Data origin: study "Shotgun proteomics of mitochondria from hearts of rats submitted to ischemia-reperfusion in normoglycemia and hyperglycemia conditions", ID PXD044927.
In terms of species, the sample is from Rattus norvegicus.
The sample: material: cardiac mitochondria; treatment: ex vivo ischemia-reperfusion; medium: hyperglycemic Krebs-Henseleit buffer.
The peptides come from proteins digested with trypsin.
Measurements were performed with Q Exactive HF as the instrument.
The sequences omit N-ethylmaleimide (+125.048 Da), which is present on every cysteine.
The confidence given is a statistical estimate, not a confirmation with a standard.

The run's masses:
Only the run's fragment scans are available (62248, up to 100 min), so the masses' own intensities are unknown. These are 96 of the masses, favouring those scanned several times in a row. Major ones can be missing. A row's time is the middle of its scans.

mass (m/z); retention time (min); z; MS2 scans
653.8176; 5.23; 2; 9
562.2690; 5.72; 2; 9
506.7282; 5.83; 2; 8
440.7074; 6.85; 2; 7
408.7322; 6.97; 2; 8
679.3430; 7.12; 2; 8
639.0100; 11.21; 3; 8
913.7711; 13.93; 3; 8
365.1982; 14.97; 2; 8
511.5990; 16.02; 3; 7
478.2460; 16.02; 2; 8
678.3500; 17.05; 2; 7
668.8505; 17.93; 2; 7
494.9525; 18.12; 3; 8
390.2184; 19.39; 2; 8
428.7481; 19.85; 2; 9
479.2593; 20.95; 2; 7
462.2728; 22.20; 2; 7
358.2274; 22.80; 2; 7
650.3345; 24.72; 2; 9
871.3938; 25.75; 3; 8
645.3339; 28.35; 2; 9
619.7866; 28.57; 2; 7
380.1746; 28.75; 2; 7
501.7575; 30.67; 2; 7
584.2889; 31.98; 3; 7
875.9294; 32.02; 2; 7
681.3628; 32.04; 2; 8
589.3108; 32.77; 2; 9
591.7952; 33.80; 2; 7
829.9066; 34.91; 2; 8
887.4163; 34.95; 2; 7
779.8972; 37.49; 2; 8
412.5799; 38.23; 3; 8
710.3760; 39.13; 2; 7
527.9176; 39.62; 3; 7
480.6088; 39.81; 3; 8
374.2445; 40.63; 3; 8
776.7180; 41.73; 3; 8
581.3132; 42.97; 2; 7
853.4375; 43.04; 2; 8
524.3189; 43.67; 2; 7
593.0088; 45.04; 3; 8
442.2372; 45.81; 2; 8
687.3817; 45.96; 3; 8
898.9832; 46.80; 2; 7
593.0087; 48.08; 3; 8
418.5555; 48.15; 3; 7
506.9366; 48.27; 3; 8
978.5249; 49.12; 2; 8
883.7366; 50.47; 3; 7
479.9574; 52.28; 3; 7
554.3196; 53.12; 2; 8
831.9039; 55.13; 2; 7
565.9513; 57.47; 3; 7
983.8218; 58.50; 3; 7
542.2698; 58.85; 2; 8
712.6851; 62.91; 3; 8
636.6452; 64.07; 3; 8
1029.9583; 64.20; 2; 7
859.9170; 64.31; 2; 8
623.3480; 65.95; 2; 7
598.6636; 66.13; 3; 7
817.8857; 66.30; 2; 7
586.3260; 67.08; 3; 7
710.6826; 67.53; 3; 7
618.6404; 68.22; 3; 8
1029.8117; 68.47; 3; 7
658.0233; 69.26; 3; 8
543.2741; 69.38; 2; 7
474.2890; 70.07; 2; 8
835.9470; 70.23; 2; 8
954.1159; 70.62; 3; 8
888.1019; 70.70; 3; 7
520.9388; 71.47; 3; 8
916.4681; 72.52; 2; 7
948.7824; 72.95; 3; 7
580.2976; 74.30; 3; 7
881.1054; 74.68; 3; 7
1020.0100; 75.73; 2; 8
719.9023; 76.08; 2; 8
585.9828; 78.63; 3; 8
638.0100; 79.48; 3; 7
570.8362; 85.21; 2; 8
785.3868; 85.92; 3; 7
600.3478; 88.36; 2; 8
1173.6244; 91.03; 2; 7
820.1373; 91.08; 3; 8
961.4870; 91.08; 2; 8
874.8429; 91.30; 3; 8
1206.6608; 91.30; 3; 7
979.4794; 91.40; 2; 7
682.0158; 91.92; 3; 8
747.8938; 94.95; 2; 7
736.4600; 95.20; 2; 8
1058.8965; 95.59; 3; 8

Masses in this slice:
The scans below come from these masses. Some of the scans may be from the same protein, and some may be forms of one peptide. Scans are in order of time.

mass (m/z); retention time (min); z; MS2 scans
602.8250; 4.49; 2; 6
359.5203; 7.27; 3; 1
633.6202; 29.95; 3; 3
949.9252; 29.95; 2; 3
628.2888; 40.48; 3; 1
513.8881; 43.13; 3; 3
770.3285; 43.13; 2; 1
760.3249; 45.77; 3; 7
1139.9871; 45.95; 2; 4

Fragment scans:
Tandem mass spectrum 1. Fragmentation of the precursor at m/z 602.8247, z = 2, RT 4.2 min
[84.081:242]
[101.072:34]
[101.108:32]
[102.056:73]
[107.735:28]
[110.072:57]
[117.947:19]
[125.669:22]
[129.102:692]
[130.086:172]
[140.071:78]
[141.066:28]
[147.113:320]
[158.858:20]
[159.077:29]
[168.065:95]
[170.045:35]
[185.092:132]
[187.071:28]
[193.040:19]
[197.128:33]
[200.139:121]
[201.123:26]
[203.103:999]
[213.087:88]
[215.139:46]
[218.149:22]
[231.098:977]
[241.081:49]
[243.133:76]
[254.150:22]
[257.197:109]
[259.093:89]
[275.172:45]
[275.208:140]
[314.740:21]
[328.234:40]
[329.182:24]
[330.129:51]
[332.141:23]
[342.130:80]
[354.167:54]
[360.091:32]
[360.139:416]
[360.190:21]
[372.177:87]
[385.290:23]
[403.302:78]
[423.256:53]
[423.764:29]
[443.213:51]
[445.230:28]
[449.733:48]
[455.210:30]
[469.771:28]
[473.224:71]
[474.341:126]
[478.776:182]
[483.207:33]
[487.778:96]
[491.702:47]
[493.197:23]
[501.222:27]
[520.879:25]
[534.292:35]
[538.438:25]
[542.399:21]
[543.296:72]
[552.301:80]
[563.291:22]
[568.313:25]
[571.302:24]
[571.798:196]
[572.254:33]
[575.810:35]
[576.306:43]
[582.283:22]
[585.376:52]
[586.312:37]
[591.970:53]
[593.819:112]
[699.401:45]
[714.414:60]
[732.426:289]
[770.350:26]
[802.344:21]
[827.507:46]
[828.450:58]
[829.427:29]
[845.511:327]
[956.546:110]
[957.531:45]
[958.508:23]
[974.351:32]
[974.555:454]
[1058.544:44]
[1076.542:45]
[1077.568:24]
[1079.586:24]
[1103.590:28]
Best candidate: TEELEEAKKK
How sure: 0.99
Other contenders: n/a
From: Myosin-6 (Myh6, P02563) (or a close relative)
Ions assigned:
a2 203.103
b2 231.098
y1-H2O 129.102
y8 974.555
b3 360.139
y7 845.511
y1 147.113
y6 732.426
immonium K-NH3 84.081
y8-H2O^2+ 478.776
y1-NH3 130.086
y2 275.208
y4 474.341
internal AK 200.139
precursor-H2O^2+ 593.819
y8-H2O 956.546
y2-H2O 257.197
y8^2+ 487.778
internal EE 259.093
b2-H2O 213.087
internal EEL 372.177
b3-H2O 342.130
y9^2+ 552.301
y3 403.302
internal EL 243.133
immonium E 102.056
y9-H2O^2+ 543.296
b4 473.224
y6-H2O 714.414
internal EEL-H2O 354.167
y7^2+ 423.256
y5-H2O 585.376
internal EEA 330.129
internal LEEA 443.213
internal EE-H2O 241.081
internal EL-CO 215.139
y7-H2O 827.507
y8-NH3 957.531
b9 1058.544
internal AKK 328.234
immonium K 101.108
b4-H2O 455.210
y9 1103.590
a4 445.230
internal EELE 501.222
internal EAK 329.182
y3-H2O 385.290
a3 332.141
b7 802.344

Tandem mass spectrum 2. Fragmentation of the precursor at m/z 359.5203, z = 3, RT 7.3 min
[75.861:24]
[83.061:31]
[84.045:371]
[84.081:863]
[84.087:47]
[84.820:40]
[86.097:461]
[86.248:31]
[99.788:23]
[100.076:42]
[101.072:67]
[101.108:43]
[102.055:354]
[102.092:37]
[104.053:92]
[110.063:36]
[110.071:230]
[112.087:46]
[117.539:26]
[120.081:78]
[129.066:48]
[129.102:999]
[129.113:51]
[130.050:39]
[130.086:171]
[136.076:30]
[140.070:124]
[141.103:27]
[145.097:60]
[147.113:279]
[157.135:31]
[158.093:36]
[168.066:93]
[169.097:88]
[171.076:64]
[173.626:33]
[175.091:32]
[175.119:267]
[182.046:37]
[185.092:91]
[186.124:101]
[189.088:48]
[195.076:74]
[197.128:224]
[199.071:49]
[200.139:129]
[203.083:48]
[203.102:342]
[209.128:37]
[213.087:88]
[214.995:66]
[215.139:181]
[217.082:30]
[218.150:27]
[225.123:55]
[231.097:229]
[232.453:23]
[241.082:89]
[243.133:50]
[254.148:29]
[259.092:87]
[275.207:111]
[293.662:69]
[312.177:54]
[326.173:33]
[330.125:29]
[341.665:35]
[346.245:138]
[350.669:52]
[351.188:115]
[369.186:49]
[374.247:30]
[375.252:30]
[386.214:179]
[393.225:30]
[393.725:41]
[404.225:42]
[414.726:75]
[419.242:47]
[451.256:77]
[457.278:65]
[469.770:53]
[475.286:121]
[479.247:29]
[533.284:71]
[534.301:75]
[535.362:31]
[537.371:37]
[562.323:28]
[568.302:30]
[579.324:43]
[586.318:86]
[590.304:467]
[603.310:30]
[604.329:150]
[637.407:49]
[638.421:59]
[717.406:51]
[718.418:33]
Relative to scan 1, the neutral mass is about 128.10 Da lighter. The peaks in common include scan 1's b2, y1 and y2. Shifted by that mass: scan 1's y4 to 346.245 (y3 here), y6 to 604.329 (y5 here), y7 to 717.406 (y6 here).
Best candidate: TEELEEAKK
How sure: 0.99
Other contenders: n/a
From: Myosin-6 (Myh6, P02563) (or a close relative)
Ions assigned:
y1-H2O 129.102
immonium K-NH3 84.081
immonium L/I 86.097
immonium E-H2O 84.045
immonium E 102.055
a2 203.102
y1 147.113
b2 231.097
y1-NH3 130.086
y5 604.329
y3 346.245
y4 475.286
y2 275.207
b2-H2O 213.087
y5-H2O 586.318
y7-H2O^2+ 414.726
y5-H2O^2+ 293.662
y4-H2O 457.278
y6 717.406
immonium K 101.108
y3^2+ 173.626
y8-H2O^2+ 479.247

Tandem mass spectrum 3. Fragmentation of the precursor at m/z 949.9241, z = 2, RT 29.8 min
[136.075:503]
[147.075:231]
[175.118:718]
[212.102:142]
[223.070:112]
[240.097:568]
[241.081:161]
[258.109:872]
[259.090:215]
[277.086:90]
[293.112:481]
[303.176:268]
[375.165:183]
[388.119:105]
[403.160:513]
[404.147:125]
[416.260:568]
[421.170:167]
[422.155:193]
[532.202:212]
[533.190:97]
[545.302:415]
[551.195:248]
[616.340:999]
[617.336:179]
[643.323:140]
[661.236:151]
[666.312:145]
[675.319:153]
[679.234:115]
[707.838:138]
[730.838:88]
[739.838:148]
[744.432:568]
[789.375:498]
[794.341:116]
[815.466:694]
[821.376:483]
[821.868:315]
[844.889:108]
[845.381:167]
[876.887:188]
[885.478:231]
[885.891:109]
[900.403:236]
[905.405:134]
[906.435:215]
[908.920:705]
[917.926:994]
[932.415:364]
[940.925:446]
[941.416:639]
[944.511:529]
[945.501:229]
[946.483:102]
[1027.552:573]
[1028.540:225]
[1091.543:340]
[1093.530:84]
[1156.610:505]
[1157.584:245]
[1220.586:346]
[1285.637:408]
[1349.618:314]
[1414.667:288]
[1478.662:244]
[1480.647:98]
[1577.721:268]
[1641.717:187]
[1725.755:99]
Best candidate: EQYEEEM(ox)EAKAELQR
How sure: 0.99
Other contenders: n/a
From: Myosin-6 (Myh6, P02563)
Ions assigned:
y5 616.340
precursor-CH4SO^2+ 917.926
b2 258.109
y1 175.118
y7 815.466
precursor-NH3^2+ 941.416
y9-CH4SO 1027.552
b2-H2O 240.097
y3 416.260
y6 744.432
y8 944.511
b3-H2O 403.160
immonium Y 136.075
y13-CH4SO^2+ 789.375
y13^2+ 821.376
internal YE 293.112
precursor-H2O^2+ 940.925
y4 545.302
y11-CH4SO 1285.637
y10 1220.586
y9 1091.543
y11 1349.618
y12-CH4SO 1414.667
y2 303.176
internal YEEE 551.195
y12 1478.662
internal EE 259.090
b4-H2O 532.202
internal YEE 422.155
y14-NH3^2+ 876.887
y13 1641.717
b3 421.170
b2-NH3 241.081
y11^2+ 675.319
b5-H2O 661.236
y12^2+ 739.838
y11-H2O^2+ 666.312
y11-CH4SO^2+ 643.323
y12-CH4SO^2+ 707.838
b3-NH3 404.147
b4-NH3 533.190
internal EM(ox) 277.086
y12-H2O^2+ 730.838

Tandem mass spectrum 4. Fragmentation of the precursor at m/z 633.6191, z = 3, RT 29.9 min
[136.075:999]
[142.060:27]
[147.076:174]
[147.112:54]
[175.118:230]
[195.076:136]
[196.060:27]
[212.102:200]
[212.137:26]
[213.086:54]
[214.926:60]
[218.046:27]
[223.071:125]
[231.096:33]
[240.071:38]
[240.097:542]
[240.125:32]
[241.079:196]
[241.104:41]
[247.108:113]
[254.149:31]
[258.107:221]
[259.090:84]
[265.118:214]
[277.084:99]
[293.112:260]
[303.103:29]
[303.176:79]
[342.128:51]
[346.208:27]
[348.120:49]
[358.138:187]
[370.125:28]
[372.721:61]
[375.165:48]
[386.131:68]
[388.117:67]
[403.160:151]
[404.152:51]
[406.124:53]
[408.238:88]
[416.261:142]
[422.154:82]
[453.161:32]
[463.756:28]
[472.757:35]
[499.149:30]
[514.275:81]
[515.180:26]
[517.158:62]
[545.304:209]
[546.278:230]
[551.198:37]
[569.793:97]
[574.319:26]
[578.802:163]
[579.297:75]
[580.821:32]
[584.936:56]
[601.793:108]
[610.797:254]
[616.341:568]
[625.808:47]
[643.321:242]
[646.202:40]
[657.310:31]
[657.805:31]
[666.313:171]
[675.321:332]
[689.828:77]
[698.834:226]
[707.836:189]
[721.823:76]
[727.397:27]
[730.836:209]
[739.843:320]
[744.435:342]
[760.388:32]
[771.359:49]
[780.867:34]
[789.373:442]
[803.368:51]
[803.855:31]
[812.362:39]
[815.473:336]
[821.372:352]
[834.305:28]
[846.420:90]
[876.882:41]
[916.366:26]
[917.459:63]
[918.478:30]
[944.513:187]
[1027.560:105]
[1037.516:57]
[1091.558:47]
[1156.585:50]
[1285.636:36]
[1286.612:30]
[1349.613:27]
The same neutral mass as scan 3, at another charge and at about the same time. Shared peaks include that scan's y5, y6, y7, y8, y9, y11^2+, y12^2+ and y13^2+.
Best candidate: EQYEEEM(ox)EAKAELQR
How sure: 0.99
Other contenders: n/a
From: Myosin-6 (Myh6, P02563)
Ions assigned:
immonium Y 136.075
y5 616.341
b2-H2O 240.097
y13-CH4SO^2+ 789.373
y13^2+ 821.372
y6 744.435
y7 815.473
y11^2+ 675.321
y12^2+ 739.843
internal YE 293.112
y10^2+ 610.797
y11-CH4SO^2+ 643.321
y1 175.118
y9^2+ 546.278
b2 258.107
internal YE-CO 265.118
y4 545.304
y12-H2O^2+ 730.836
b2-NH3 241.079
y8 944.513
y11-H2O^2+ 666.313
y10-CH4SO^2+ 578.802
b3-H2O 403.160
y3 416.261
y10-H2O^2+ 601.793
internal EM(ox) 277.084
y7^2+ 408.238
internal EE 259.090
internal YEE 422.154
y9-CH4SO^2+ 514.275
y2 303.176
internal EEM(ox)-H2O 388.117
y6^2+ 372.721
internal EEM(ox) 406.124
y10-CH4SO 1156.585
internal M(ox)EA 348.120
y9 1091.558
y14-NH3^2+ 876.882
y13-H2O^2+ 812.362
internal YEEE 551.198
y11-CH4SO 1285.636
y8^2+ 472.757
internal EE-CO 231.096
y8-H2O^2+ 463.756

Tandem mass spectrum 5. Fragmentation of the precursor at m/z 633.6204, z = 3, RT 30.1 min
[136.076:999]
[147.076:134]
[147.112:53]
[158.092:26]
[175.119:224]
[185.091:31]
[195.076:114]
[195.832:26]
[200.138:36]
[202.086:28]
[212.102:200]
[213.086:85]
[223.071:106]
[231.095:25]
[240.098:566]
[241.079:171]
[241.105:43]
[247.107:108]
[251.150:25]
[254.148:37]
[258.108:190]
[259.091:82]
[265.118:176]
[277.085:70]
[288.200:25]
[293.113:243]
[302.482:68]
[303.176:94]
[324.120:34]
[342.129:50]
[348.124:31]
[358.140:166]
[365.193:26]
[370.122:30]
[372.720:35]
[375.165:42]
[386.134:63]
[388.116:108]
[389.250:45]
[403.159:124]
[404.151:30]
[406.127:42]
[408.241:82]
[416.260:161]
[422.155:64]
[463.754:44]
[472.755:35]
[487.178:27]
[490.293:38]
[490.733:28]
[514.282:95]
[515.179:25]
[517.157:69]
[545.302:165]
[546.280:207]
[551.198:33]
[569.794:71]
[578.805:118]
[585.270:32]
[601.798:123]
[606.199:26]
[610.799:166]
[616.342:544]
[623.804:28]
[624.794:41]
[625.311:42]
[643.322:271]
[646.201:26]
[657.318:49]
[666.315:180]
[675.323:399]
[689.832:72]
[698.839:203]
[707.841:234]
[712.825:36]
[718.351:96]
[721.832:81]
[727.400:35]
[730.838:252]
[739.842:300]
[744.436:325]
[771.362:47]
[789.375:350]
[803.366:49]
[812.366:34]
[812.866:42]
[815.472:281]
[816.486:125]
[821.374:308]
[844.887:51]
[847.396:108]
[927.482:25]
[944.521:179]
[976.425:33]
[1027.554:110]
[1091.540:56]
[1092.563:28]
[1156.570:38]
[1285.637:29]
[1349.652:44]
Same precursor as scan 4 and at about the same time. Shared peaks include scan 4's y8, y8^2+, y9, y9^2+, y10^2+, y11^2+, y12^2+ and y13^2+.
Best candidate: EQYEEEM(ox)EAKAELQR
How sure: 0.99
Other contenders: n/a
From: Myosin-6 (Myh6, P02563)
Ions assigned:
immonium Y 136.076
b2-H2O 240.098
y5 616.342
y11^2+ 675.323
y13-CH4SO^2+ 789.375
y6 744.436
y13^2+ 821.374
y12^2+ 739.842
y7 815.472
y11-CH4SO^2+ 643.322
y12-H2O^2+ 730.838
internal YE 293.113
y12-CH4SO^2+ 707.841
y1 175.119
y9^2+ 546.280
b2 258.108
y11-H2O^2+ 666.315
y8 944.521
internal YE-CO 265.118
b2-NH3 241.079
y10^2+ 610.799
y4 545.302
y3 416.260
b3-H2O 403.159
y10-H2O^2+ 601.798
y10-CH4SO^2+ 578.805
y9-CH4SO 1027.554
internal EEM(ox)-H2O 388.116
y9-CH4SO^2+ 514.282
y2 303.176
internal EE 259.091
y7^2+ 408.241
internal EM(ox) 277.085
internal YEE 422.155
y9 1091.540
y8-H2O^2+ 463.754
y11 1349.652
internal EEM(ox) 406.127
y13-NH3^2+ 812.866
internal AK 200.138
y6-NH3 727.400
y8^2+ 472.755
y6^2+ 372.720
y13-H2O^2+ 812.366
internal YEEE 551.198
internal M(ox)EA 348.124
b3-NH3 404.151
y11-CH4SO 1285.637
y1-NH3 158.092
internal EE-CO 231.095
y8-NH3 927.482

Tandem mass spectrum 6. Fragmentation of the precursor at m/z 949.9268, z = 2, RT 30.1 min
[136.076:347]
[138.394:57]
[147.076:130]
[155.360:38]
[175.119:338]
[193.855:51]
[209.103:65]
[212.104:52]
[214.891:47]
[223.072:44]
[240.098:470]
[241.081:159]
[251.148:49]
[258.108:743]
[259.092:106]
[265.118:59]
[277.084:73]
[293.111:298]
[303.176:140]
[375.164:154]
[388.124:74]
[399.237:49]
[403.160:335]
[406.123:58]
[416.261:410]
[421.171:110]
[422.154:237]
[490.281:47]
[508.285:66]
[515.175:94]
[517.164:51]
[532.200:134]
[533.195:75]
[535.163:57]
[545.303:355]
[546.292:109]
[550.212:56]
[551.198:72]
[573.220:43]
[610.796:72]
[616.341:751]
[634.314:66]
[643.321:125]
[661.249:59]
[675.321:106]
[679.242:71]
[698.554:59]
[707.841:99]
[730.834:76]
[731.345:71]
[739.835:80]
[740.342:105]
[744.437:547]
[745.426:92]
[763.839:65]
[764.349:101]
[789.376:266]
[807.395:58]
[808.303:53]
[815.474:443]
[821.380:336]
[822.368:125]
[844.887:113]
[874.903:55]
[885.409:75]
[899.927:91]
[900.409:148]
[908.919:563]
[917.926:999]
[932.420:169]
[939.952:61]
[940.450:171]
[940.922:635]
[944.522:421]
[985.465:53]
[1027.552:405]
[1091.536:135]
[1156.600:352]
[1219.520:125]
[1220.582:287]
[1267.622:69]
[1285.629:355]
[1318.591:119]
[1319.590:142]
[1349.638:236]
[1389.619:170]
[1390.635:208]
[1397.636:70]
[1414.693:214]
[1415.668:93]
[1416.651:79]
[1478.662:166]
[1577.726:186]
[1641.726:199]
The same neutral mass as scan 5, in a different charge state and at about the same time. The peaks in common include that scan's y7, y8, y9, y10^2+, y11, y11^2+, y12^2+ and y13^2+.
Best candidate: EQYEEEM(ox)EAKAELQR
How sure: 0.99
Other contenders: n/a
From: Myosin-6 (Myh6, P02563)
Ions assigned:
precursor-CH4SO^2+ 917.926
y5 616.341
b2 258.108
precursor-H2O^2+ 940.922
y6 744.437
b2-H2O 240.098
y7 815.474
y8 944.522
y3 416.261
y9-CH4SO 1027.552
y4 545.303
y11-CH4SO 1285.629
y10-CH4SO 1156.600
immonium Y 136.076
y1 175.119
y13^2+ 821.380
b3-H2O 403.160
internal YE 293.111
y10 1220.582
y13-CH4SO^2+ 789.376
internal YEE 422.154
y11 1349.638
y13 1641.726
y12 1478.662
b2-NH3 241.081
y2 303.176
y9 1091.536
b4-H2O 532.200
y11-CH4SO^2+ 643.321
b3 421.171
internal EE 259.092
y11^2+ 675.321
y12^2+ M+1 740.342
y12-CH4SO^2+ 707.841
y12^2+ 739.835
y12-H2O^2+ 730.834
b4-NH3 533.195
y14^2+ 885.409
internal EM(ox) 277.084
y10^2+ 610.796
internal YEEE 551.198
internal YE-CO 265.118
b5-H2O 661.249
b4 550.212
b6 808.303
y3-NH3 399.237

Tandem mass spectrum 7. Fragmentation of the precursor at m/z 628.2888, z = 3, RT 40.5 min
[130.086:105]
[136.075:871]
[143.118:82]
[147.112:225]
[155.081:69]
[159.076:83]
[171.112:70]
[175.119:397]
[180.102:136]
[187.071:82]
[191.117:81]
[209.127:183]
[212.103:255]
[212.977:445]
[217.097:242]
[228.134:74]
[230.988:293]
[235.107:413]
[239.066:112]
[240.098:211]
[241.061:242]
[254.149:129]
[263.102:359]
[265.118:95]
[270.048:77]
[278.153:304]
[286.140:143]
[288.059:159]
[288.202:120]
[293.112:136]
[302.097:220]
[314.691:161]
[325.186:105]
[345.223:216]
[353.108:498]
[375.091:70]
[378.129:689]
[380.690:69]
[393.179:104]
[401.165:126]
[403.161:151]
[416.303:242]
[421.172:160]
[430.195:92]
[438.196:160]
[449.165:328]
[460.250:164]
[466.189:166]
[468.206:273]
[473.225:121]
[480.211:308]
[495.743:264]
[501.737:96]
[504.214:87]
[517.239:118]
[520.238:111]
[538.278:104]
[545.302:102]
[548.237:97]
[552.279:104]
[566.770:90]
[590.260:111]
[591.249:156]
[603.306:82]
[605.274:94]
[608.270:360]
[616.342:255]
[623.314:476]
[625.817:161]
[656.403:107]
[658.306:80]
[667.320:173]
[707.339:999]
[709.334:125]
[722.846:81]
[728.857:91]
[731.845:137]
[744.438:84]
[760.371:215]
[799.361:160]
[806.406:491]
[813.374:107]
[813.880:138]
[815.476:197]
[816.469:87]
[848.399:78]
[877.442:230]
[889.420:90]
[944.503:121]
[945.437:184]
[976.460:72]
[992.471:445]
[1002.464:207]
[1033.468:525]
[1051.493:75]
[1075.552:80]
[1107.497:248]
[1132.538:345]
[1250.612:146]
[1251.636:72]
Relative to scan 3, this peptide measures about 15.99 Da lighter. The peaks in common include scan 3's b3, y1, y4, y5, y6, y7 and y8. Shifted by that mass, divided by the ion's charge: that scan's y9 to 1075.552, y11^2+ to 667.320, y12^2+ to 731.845, y13^2+ to 813.374.
Best candidate: EQYEEEMEAKAELQR
How sure: 0.99
Other contenders: n/a
From: Myosin-6 (Myh6, P02563)
Ions assigned:
immonium Y 136.075
y1 175.119
y5 616.342
b2-H2O 240.098
y7 815.476
y11^2+ 667.320
b3 421.172
b3-H2O 403.161
y13^2+ M+1 813.880
y12^2+ 731.845
y8 944.503
y13^2+ 813.374
a3 393.179
y9^2+ 538.278
y4 545.302
y6 744.438
y12-H2O^2+ 722.846
y9 1075.552

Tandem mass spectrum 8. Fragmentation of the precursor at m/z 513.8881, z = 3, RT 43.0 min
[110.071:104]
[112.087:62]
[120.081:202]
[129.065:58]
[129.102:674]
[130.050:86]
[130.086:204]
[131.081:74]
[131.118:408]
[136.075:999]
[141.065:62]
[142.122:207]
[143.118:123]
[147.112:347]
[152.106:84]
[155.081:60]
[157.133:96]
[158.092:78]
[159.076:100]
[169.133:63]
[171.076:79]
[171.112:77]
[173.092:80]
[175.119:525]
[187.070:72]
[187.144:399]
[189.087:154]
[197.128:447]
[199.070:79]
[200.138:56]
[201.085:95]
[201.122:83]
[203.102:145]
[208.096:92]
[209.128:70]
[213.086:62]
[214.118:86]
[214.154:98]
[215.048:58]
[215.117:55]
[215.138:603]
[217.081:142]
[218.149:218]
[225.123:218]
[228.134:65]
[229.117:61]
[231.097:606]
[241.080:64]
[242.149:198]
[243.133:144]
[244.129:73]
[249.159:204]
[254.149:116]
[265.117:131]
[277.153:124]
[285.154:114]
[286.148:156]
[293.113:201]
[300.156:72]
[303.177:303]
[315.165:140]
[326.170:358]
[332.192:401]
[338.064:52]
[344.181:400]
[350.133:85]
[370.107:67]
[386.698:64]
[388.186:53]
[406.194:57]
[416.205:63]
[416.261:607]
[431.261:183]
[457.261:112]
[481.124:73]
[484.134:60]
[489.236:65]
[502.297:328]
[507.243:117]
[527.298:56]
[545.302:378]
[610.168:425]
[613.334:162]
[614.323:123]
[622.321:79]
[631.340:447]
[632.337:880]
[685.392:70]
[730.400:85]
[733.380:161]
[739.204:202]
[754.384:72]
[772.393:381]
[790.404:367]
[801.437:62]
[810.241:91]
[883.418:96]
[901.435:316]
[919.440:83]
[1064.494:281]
Best candidate: LQDAEEAVEAVNAK with an iron(III) ion in place of three protons (+52.911 Da) (unlocalised)
How sure: 0.90
Other contenders: n/a
From: Myosin-6 (Myh6, P02563) (or a close relative)
Ions assigned:
y1-H2O 129.102
y6 631.340
b5 610.168
y3 332.192
y1 147.112
y5 502.297
b2-NH3 225.123
y2 218.149
y1-NH3 130.086
b6 739.204
b2 242.149
y4 431.261
y6-H2O 613.334
y3-NH3 315.165
y6-NH3 614.323
internal AVN 285.154
a2 214.154
b7 810.241
y7 730.400
y2-NH3 201.122
b4 481.124
internal EAV 300.156
y8 801.437
y2-H2O 200.138

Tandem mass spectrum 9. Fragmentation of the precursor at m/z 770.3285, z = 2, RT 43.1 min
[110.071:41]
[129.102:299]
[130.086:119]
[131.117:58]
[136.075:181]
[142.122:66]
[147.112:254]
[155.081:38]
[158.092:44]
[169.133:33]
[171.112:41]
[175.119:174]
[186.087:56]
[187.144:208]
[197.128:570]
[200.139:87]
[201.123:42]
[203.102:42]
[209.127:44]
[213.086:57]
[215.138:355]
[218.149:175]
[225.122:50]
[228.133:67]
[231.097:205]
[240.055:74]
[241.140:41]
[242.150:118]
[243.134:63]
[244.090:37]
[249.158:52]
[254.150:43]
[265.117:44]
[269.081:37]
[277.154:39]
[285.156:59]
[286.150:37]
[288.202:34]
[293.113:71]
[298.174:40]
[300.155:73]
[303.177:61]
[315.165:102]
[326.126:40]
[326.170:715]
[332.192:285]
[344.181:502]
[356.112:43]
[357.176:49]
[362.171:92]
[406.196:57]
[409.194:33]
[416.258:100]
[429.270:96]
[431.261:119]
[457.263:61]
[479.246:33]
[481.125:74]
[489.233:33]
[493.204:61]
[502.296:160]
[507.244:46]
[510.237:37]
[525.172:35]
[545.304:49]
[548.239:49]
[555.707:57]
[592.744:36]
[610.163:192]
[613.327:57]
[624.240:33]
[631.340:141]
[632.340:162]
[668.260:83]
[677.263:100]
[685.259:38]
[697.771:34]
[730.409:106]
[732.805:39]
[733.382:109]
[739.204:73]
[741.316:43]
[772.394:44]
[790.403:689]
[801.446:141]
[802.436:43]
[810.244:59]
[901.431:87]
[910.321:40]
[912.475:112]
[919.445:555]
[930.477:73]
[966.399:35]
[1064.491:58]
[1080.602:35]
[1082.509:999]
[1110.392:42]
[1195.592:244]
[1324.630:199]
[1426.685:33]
The same neutral mass as scan 8, in a different charge state and at about the same time. The peaks in common include scan 8's y1, y2, y3, y4, y5, y6, y7 and y8.
Best candidate: LQDAEEAVEAVNAK plus an iron(III) ion in place of three protons (+52.911 Da), site not determined
How sure: 0.90
Other contenders: n/a
From: Myosin-6 (Myh6, P02563) (or a close relative)
Ions assigned:
y1-H2O 129.102
y3 332.192
y1 147.112
b5 610.163
y2 218.149
y5 502.296
y8 801.446
y6 631.340
y4 431.261
y1-NH3 130.086
b2 242.150
y9-H2O 912.475
y7 730.409
y3-NH3 315.165
y2-H2O 200.139
b4 481.125
internal EAV 300.155
b6 739.204
b7 810.244
internal AVN 285.156
y6-H2O 613.327
b2-NH3 225.122
y2-NH3 201.123

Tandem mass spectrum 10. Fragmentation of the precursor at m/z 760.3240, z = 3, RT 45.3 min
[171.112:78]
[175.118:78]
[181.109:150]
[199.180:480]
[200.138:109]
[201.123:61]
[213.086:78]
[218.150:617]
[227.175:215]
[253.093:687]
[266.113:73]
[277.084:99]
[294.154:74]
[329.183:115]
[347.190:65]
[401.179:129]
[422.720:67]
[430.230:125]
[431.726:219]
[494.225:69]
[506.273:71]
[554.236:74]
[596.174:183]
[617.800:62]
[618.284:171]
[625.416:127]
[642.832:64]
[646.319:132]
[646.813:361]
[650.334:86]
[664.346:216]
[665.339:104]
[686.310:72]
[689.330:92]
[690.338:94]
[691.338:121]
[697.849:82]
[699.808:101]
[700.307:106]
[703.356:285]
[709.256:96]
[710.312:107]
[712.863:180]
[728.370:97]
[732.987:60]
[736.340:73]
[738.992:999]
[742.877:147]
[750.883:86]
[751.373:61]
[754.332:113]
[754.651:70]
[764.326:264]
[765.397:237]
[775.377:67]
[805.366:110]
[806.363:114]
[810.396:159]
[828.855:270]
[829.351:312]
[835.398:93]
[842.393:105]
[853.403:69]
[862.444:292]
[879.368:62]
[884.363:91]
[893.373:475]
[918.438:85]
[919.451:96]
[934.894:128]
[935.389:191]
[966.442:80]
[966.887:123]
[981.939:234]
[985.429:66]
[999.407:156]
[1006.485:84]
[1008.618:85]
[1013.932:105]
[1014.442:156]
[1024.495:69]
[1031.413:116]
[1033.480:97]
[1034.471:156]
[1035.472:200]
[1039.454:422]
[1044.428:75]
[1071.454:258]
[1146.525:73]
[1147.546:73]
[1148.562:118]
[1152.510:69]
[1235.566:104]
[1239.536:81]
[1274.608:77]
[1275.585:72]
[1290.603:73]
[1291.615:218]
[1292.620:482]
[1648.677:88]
Best candidate: HDCDLLREQYEEEM(ox)EAK
How sure: 0.99
Other contenders: n/a
From: Myosin-6 (Myh6, P02563)
Ions assigned:
precursor-CH4SO^3+ 738.992
b2 253.093
y2 218.150
b13^2+ 893.373
y16-CH4SO^2+ 1039.454
b12^2+ M+1 829.351
b12^2+ 828.855
b11^2+ 764.326
y16^2+ 1071.454
y15-CH4SO^2+ 981.939
b4 596.174
b9^2+ 618.284
y13-CH4SO^2+ 810.396
y15^2+ M+1 1014.442
y4-CH4SO 430.230
b14^2+ 966.887
b15^2+ 1031.413
y3-H2O 329.183
precursor-H2O^3+ 754.332
y2-H2O 200.138
b10^2+ M+1 700.307
y15^2+ 1013.932
y13^2+ 842.393
b9 1235.566
b10^2+ 699.808
b5 709.256
b13-H2O^2+ 884.363
y8 1044.428
precursor-NH3^3+ 754.651
y4 494.225
y3 347.190
y2-NH3 201.123

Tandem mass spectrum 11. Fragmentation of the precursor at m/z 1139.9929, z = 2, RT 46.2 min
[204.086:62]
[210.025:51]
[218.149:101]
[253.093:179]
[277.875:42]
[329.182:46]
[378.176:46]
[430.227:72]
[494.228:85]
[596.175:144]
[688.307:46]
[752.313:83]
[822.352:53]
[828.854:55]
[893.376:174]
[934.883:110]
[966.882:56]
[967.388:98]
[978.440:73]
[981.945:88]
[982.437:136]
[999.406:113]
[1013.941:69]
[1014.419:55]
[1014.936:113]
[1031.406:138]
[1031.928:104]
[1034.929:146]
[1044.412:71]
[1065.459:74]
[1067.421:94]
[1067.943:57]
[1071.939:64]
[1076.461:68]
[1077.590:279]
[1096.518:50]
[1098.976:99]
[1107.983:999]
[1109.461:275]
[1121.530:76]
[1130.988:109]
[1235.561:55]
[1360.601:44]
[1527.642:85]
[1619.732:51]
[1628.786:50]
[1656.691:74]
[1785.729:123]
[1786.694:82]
Same neutral mass as scan 10, in a different charge state. Shared peaks include scan 10's b12^2+, b13^2+, b14^2+, b15^2+, y2, y4, y8 and y15^2+.
Best candidate: HDCDLLREQYEEEM(ox)EAK
How sure: 0.90
Other contenders: n/a
From: Myosin-6 (Myh6, P02563)
Ions assigned:
precursor-CH4SO^2+ 1107.983
b2 253.093
b13^2+ 893.376
b4 596.175
b15^2+ 1031.406
b13 1785.729
precursor-H2O^2+ 1130.988
y2 218.149
b14^2+ M+1 967.388
y15-CH4SO^2+ 981.945
y4 494.228
b11 1527.642
y6 752.313
b12 1656.691
b7 978.440
y4-CH4SO 430.227
y8 1044.412
y15^2+ 1013.941
b14^2+ 966.882
b12^2+ 828.854
b9 1235.561
b6 822.352
y3-H2O 329.182

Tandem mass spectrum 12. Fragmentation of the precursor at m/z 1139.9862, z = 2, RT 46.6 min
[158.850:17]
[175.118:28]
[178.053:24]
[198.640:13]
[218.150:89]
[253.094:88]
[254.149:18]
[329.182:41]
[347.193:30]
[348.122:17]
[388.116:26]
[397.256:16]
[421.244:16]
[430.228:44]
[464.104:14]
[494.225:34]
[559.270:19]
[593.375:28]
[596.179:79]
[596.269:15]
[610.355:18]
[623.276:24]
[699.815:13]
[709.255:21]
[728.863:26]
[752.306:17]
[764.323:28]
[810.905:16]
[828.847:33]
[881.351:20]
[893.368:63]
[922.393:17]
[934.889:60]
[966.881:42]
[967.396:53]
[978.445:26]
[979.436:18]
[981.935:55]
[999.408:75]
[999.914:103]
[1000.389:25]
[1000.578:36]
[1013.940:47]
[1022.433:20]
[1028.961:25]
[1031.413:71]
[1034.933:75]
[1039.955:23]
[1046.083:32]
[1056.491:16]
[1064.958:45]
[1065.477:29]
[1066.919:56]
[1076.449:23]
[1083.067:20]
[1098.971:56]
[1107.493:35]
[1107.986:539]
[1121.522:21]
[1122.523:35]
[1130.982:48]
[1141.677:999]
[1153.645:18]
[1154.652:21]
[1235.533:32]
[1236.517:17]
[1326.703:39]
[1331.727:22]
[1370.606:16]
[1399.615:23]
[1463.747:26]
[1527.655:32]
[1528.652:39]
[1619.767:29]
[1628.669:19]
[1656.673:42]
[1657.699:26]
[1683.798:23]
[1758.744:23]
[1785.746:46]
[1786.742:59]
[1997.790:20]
Same neutral mass as scan 10, at another charge. Recurring here: that scan's b12^2+, b13^2+, b14^2+, b15^2+, y2, y3, y4 and y15^2+.
Best candidate: HDCDLLREQYEEEM(ox)EAK
How sure: 0.99
Other contenders: n/a
From: Myosin-6 (Myh6, P02563)
Ions assigned:
precursor-CH4SO^2+ 1107.986
y2 218.150
b2 253.094
b4 596.179
b15^2+ 1031.413
b13^2+ 893.368
b13 M+1 1786.742
b16^2+ 1066.919
y15-CH4SO^2+ 981.935
precursor-H2O^2+ 1130.982
y15^2+ 1013.940
b13 1785.746
y4-CH4SO 430.228
b14^2+ 966.881
b12 1656.673
y3-H2O 329.182
b11 M+1 1528.652
b8 1107.493
y4 494.225
b12^2+ 828.847
b9 1235.533
b11 1527.655
y3 347.193
b11^2+ 764.323
b7 978.445
y5 623.276
y13 1683.798
b5 709.255
y7 881.351
y5-CH4SO 559.270
internal M(ox)EA 348.122
y6 752.306
b10^2+ 699.815

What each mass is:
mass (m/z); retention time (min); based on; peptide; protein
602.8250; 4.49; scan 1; TEELEEAKKK; Myh6 (or a close relative)
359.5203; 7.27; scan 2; TEELEEAKK; Myh6 (or a close relative)
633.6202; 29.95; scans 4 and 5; EQYEEEM(ox)EAKAELQR; Myh6
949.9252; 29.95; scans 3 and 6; EQYEEEM(ox)EAKAELQR; Myh6
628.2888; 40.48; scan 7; EQYEEEMEAKAELQR; Myh6
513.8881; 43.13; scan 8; LQDAEEAVEAVNAK plus an iron(III) ion in place of three protons (+52.911 Da), site not determined; Myh6 (or a close relative)
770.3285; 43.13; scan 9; LQDAEEAVEAVNAK + an iron(III) ion in place of three protons (+52.911 Da) (site open); Myh6 (or a close relative)
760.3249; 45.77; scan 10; HDCDLLREQYEEEM(ox)EAK; Myh6
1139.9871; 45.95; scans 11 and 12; HDCDLLREQYEEEM(ox)EAK; Myh6

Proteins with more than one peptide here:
- Scans 1, 2, 3, 4, 5, 6, 7, 8, 9, 10, 11 and 12: 5 peptides of Myosin-6 (Myh6, P02563). These scans cover residues 1339-1360, 1384-1393 and 1398-1411 of its 1938 residues. 3 of the peptides could also come from a close relative.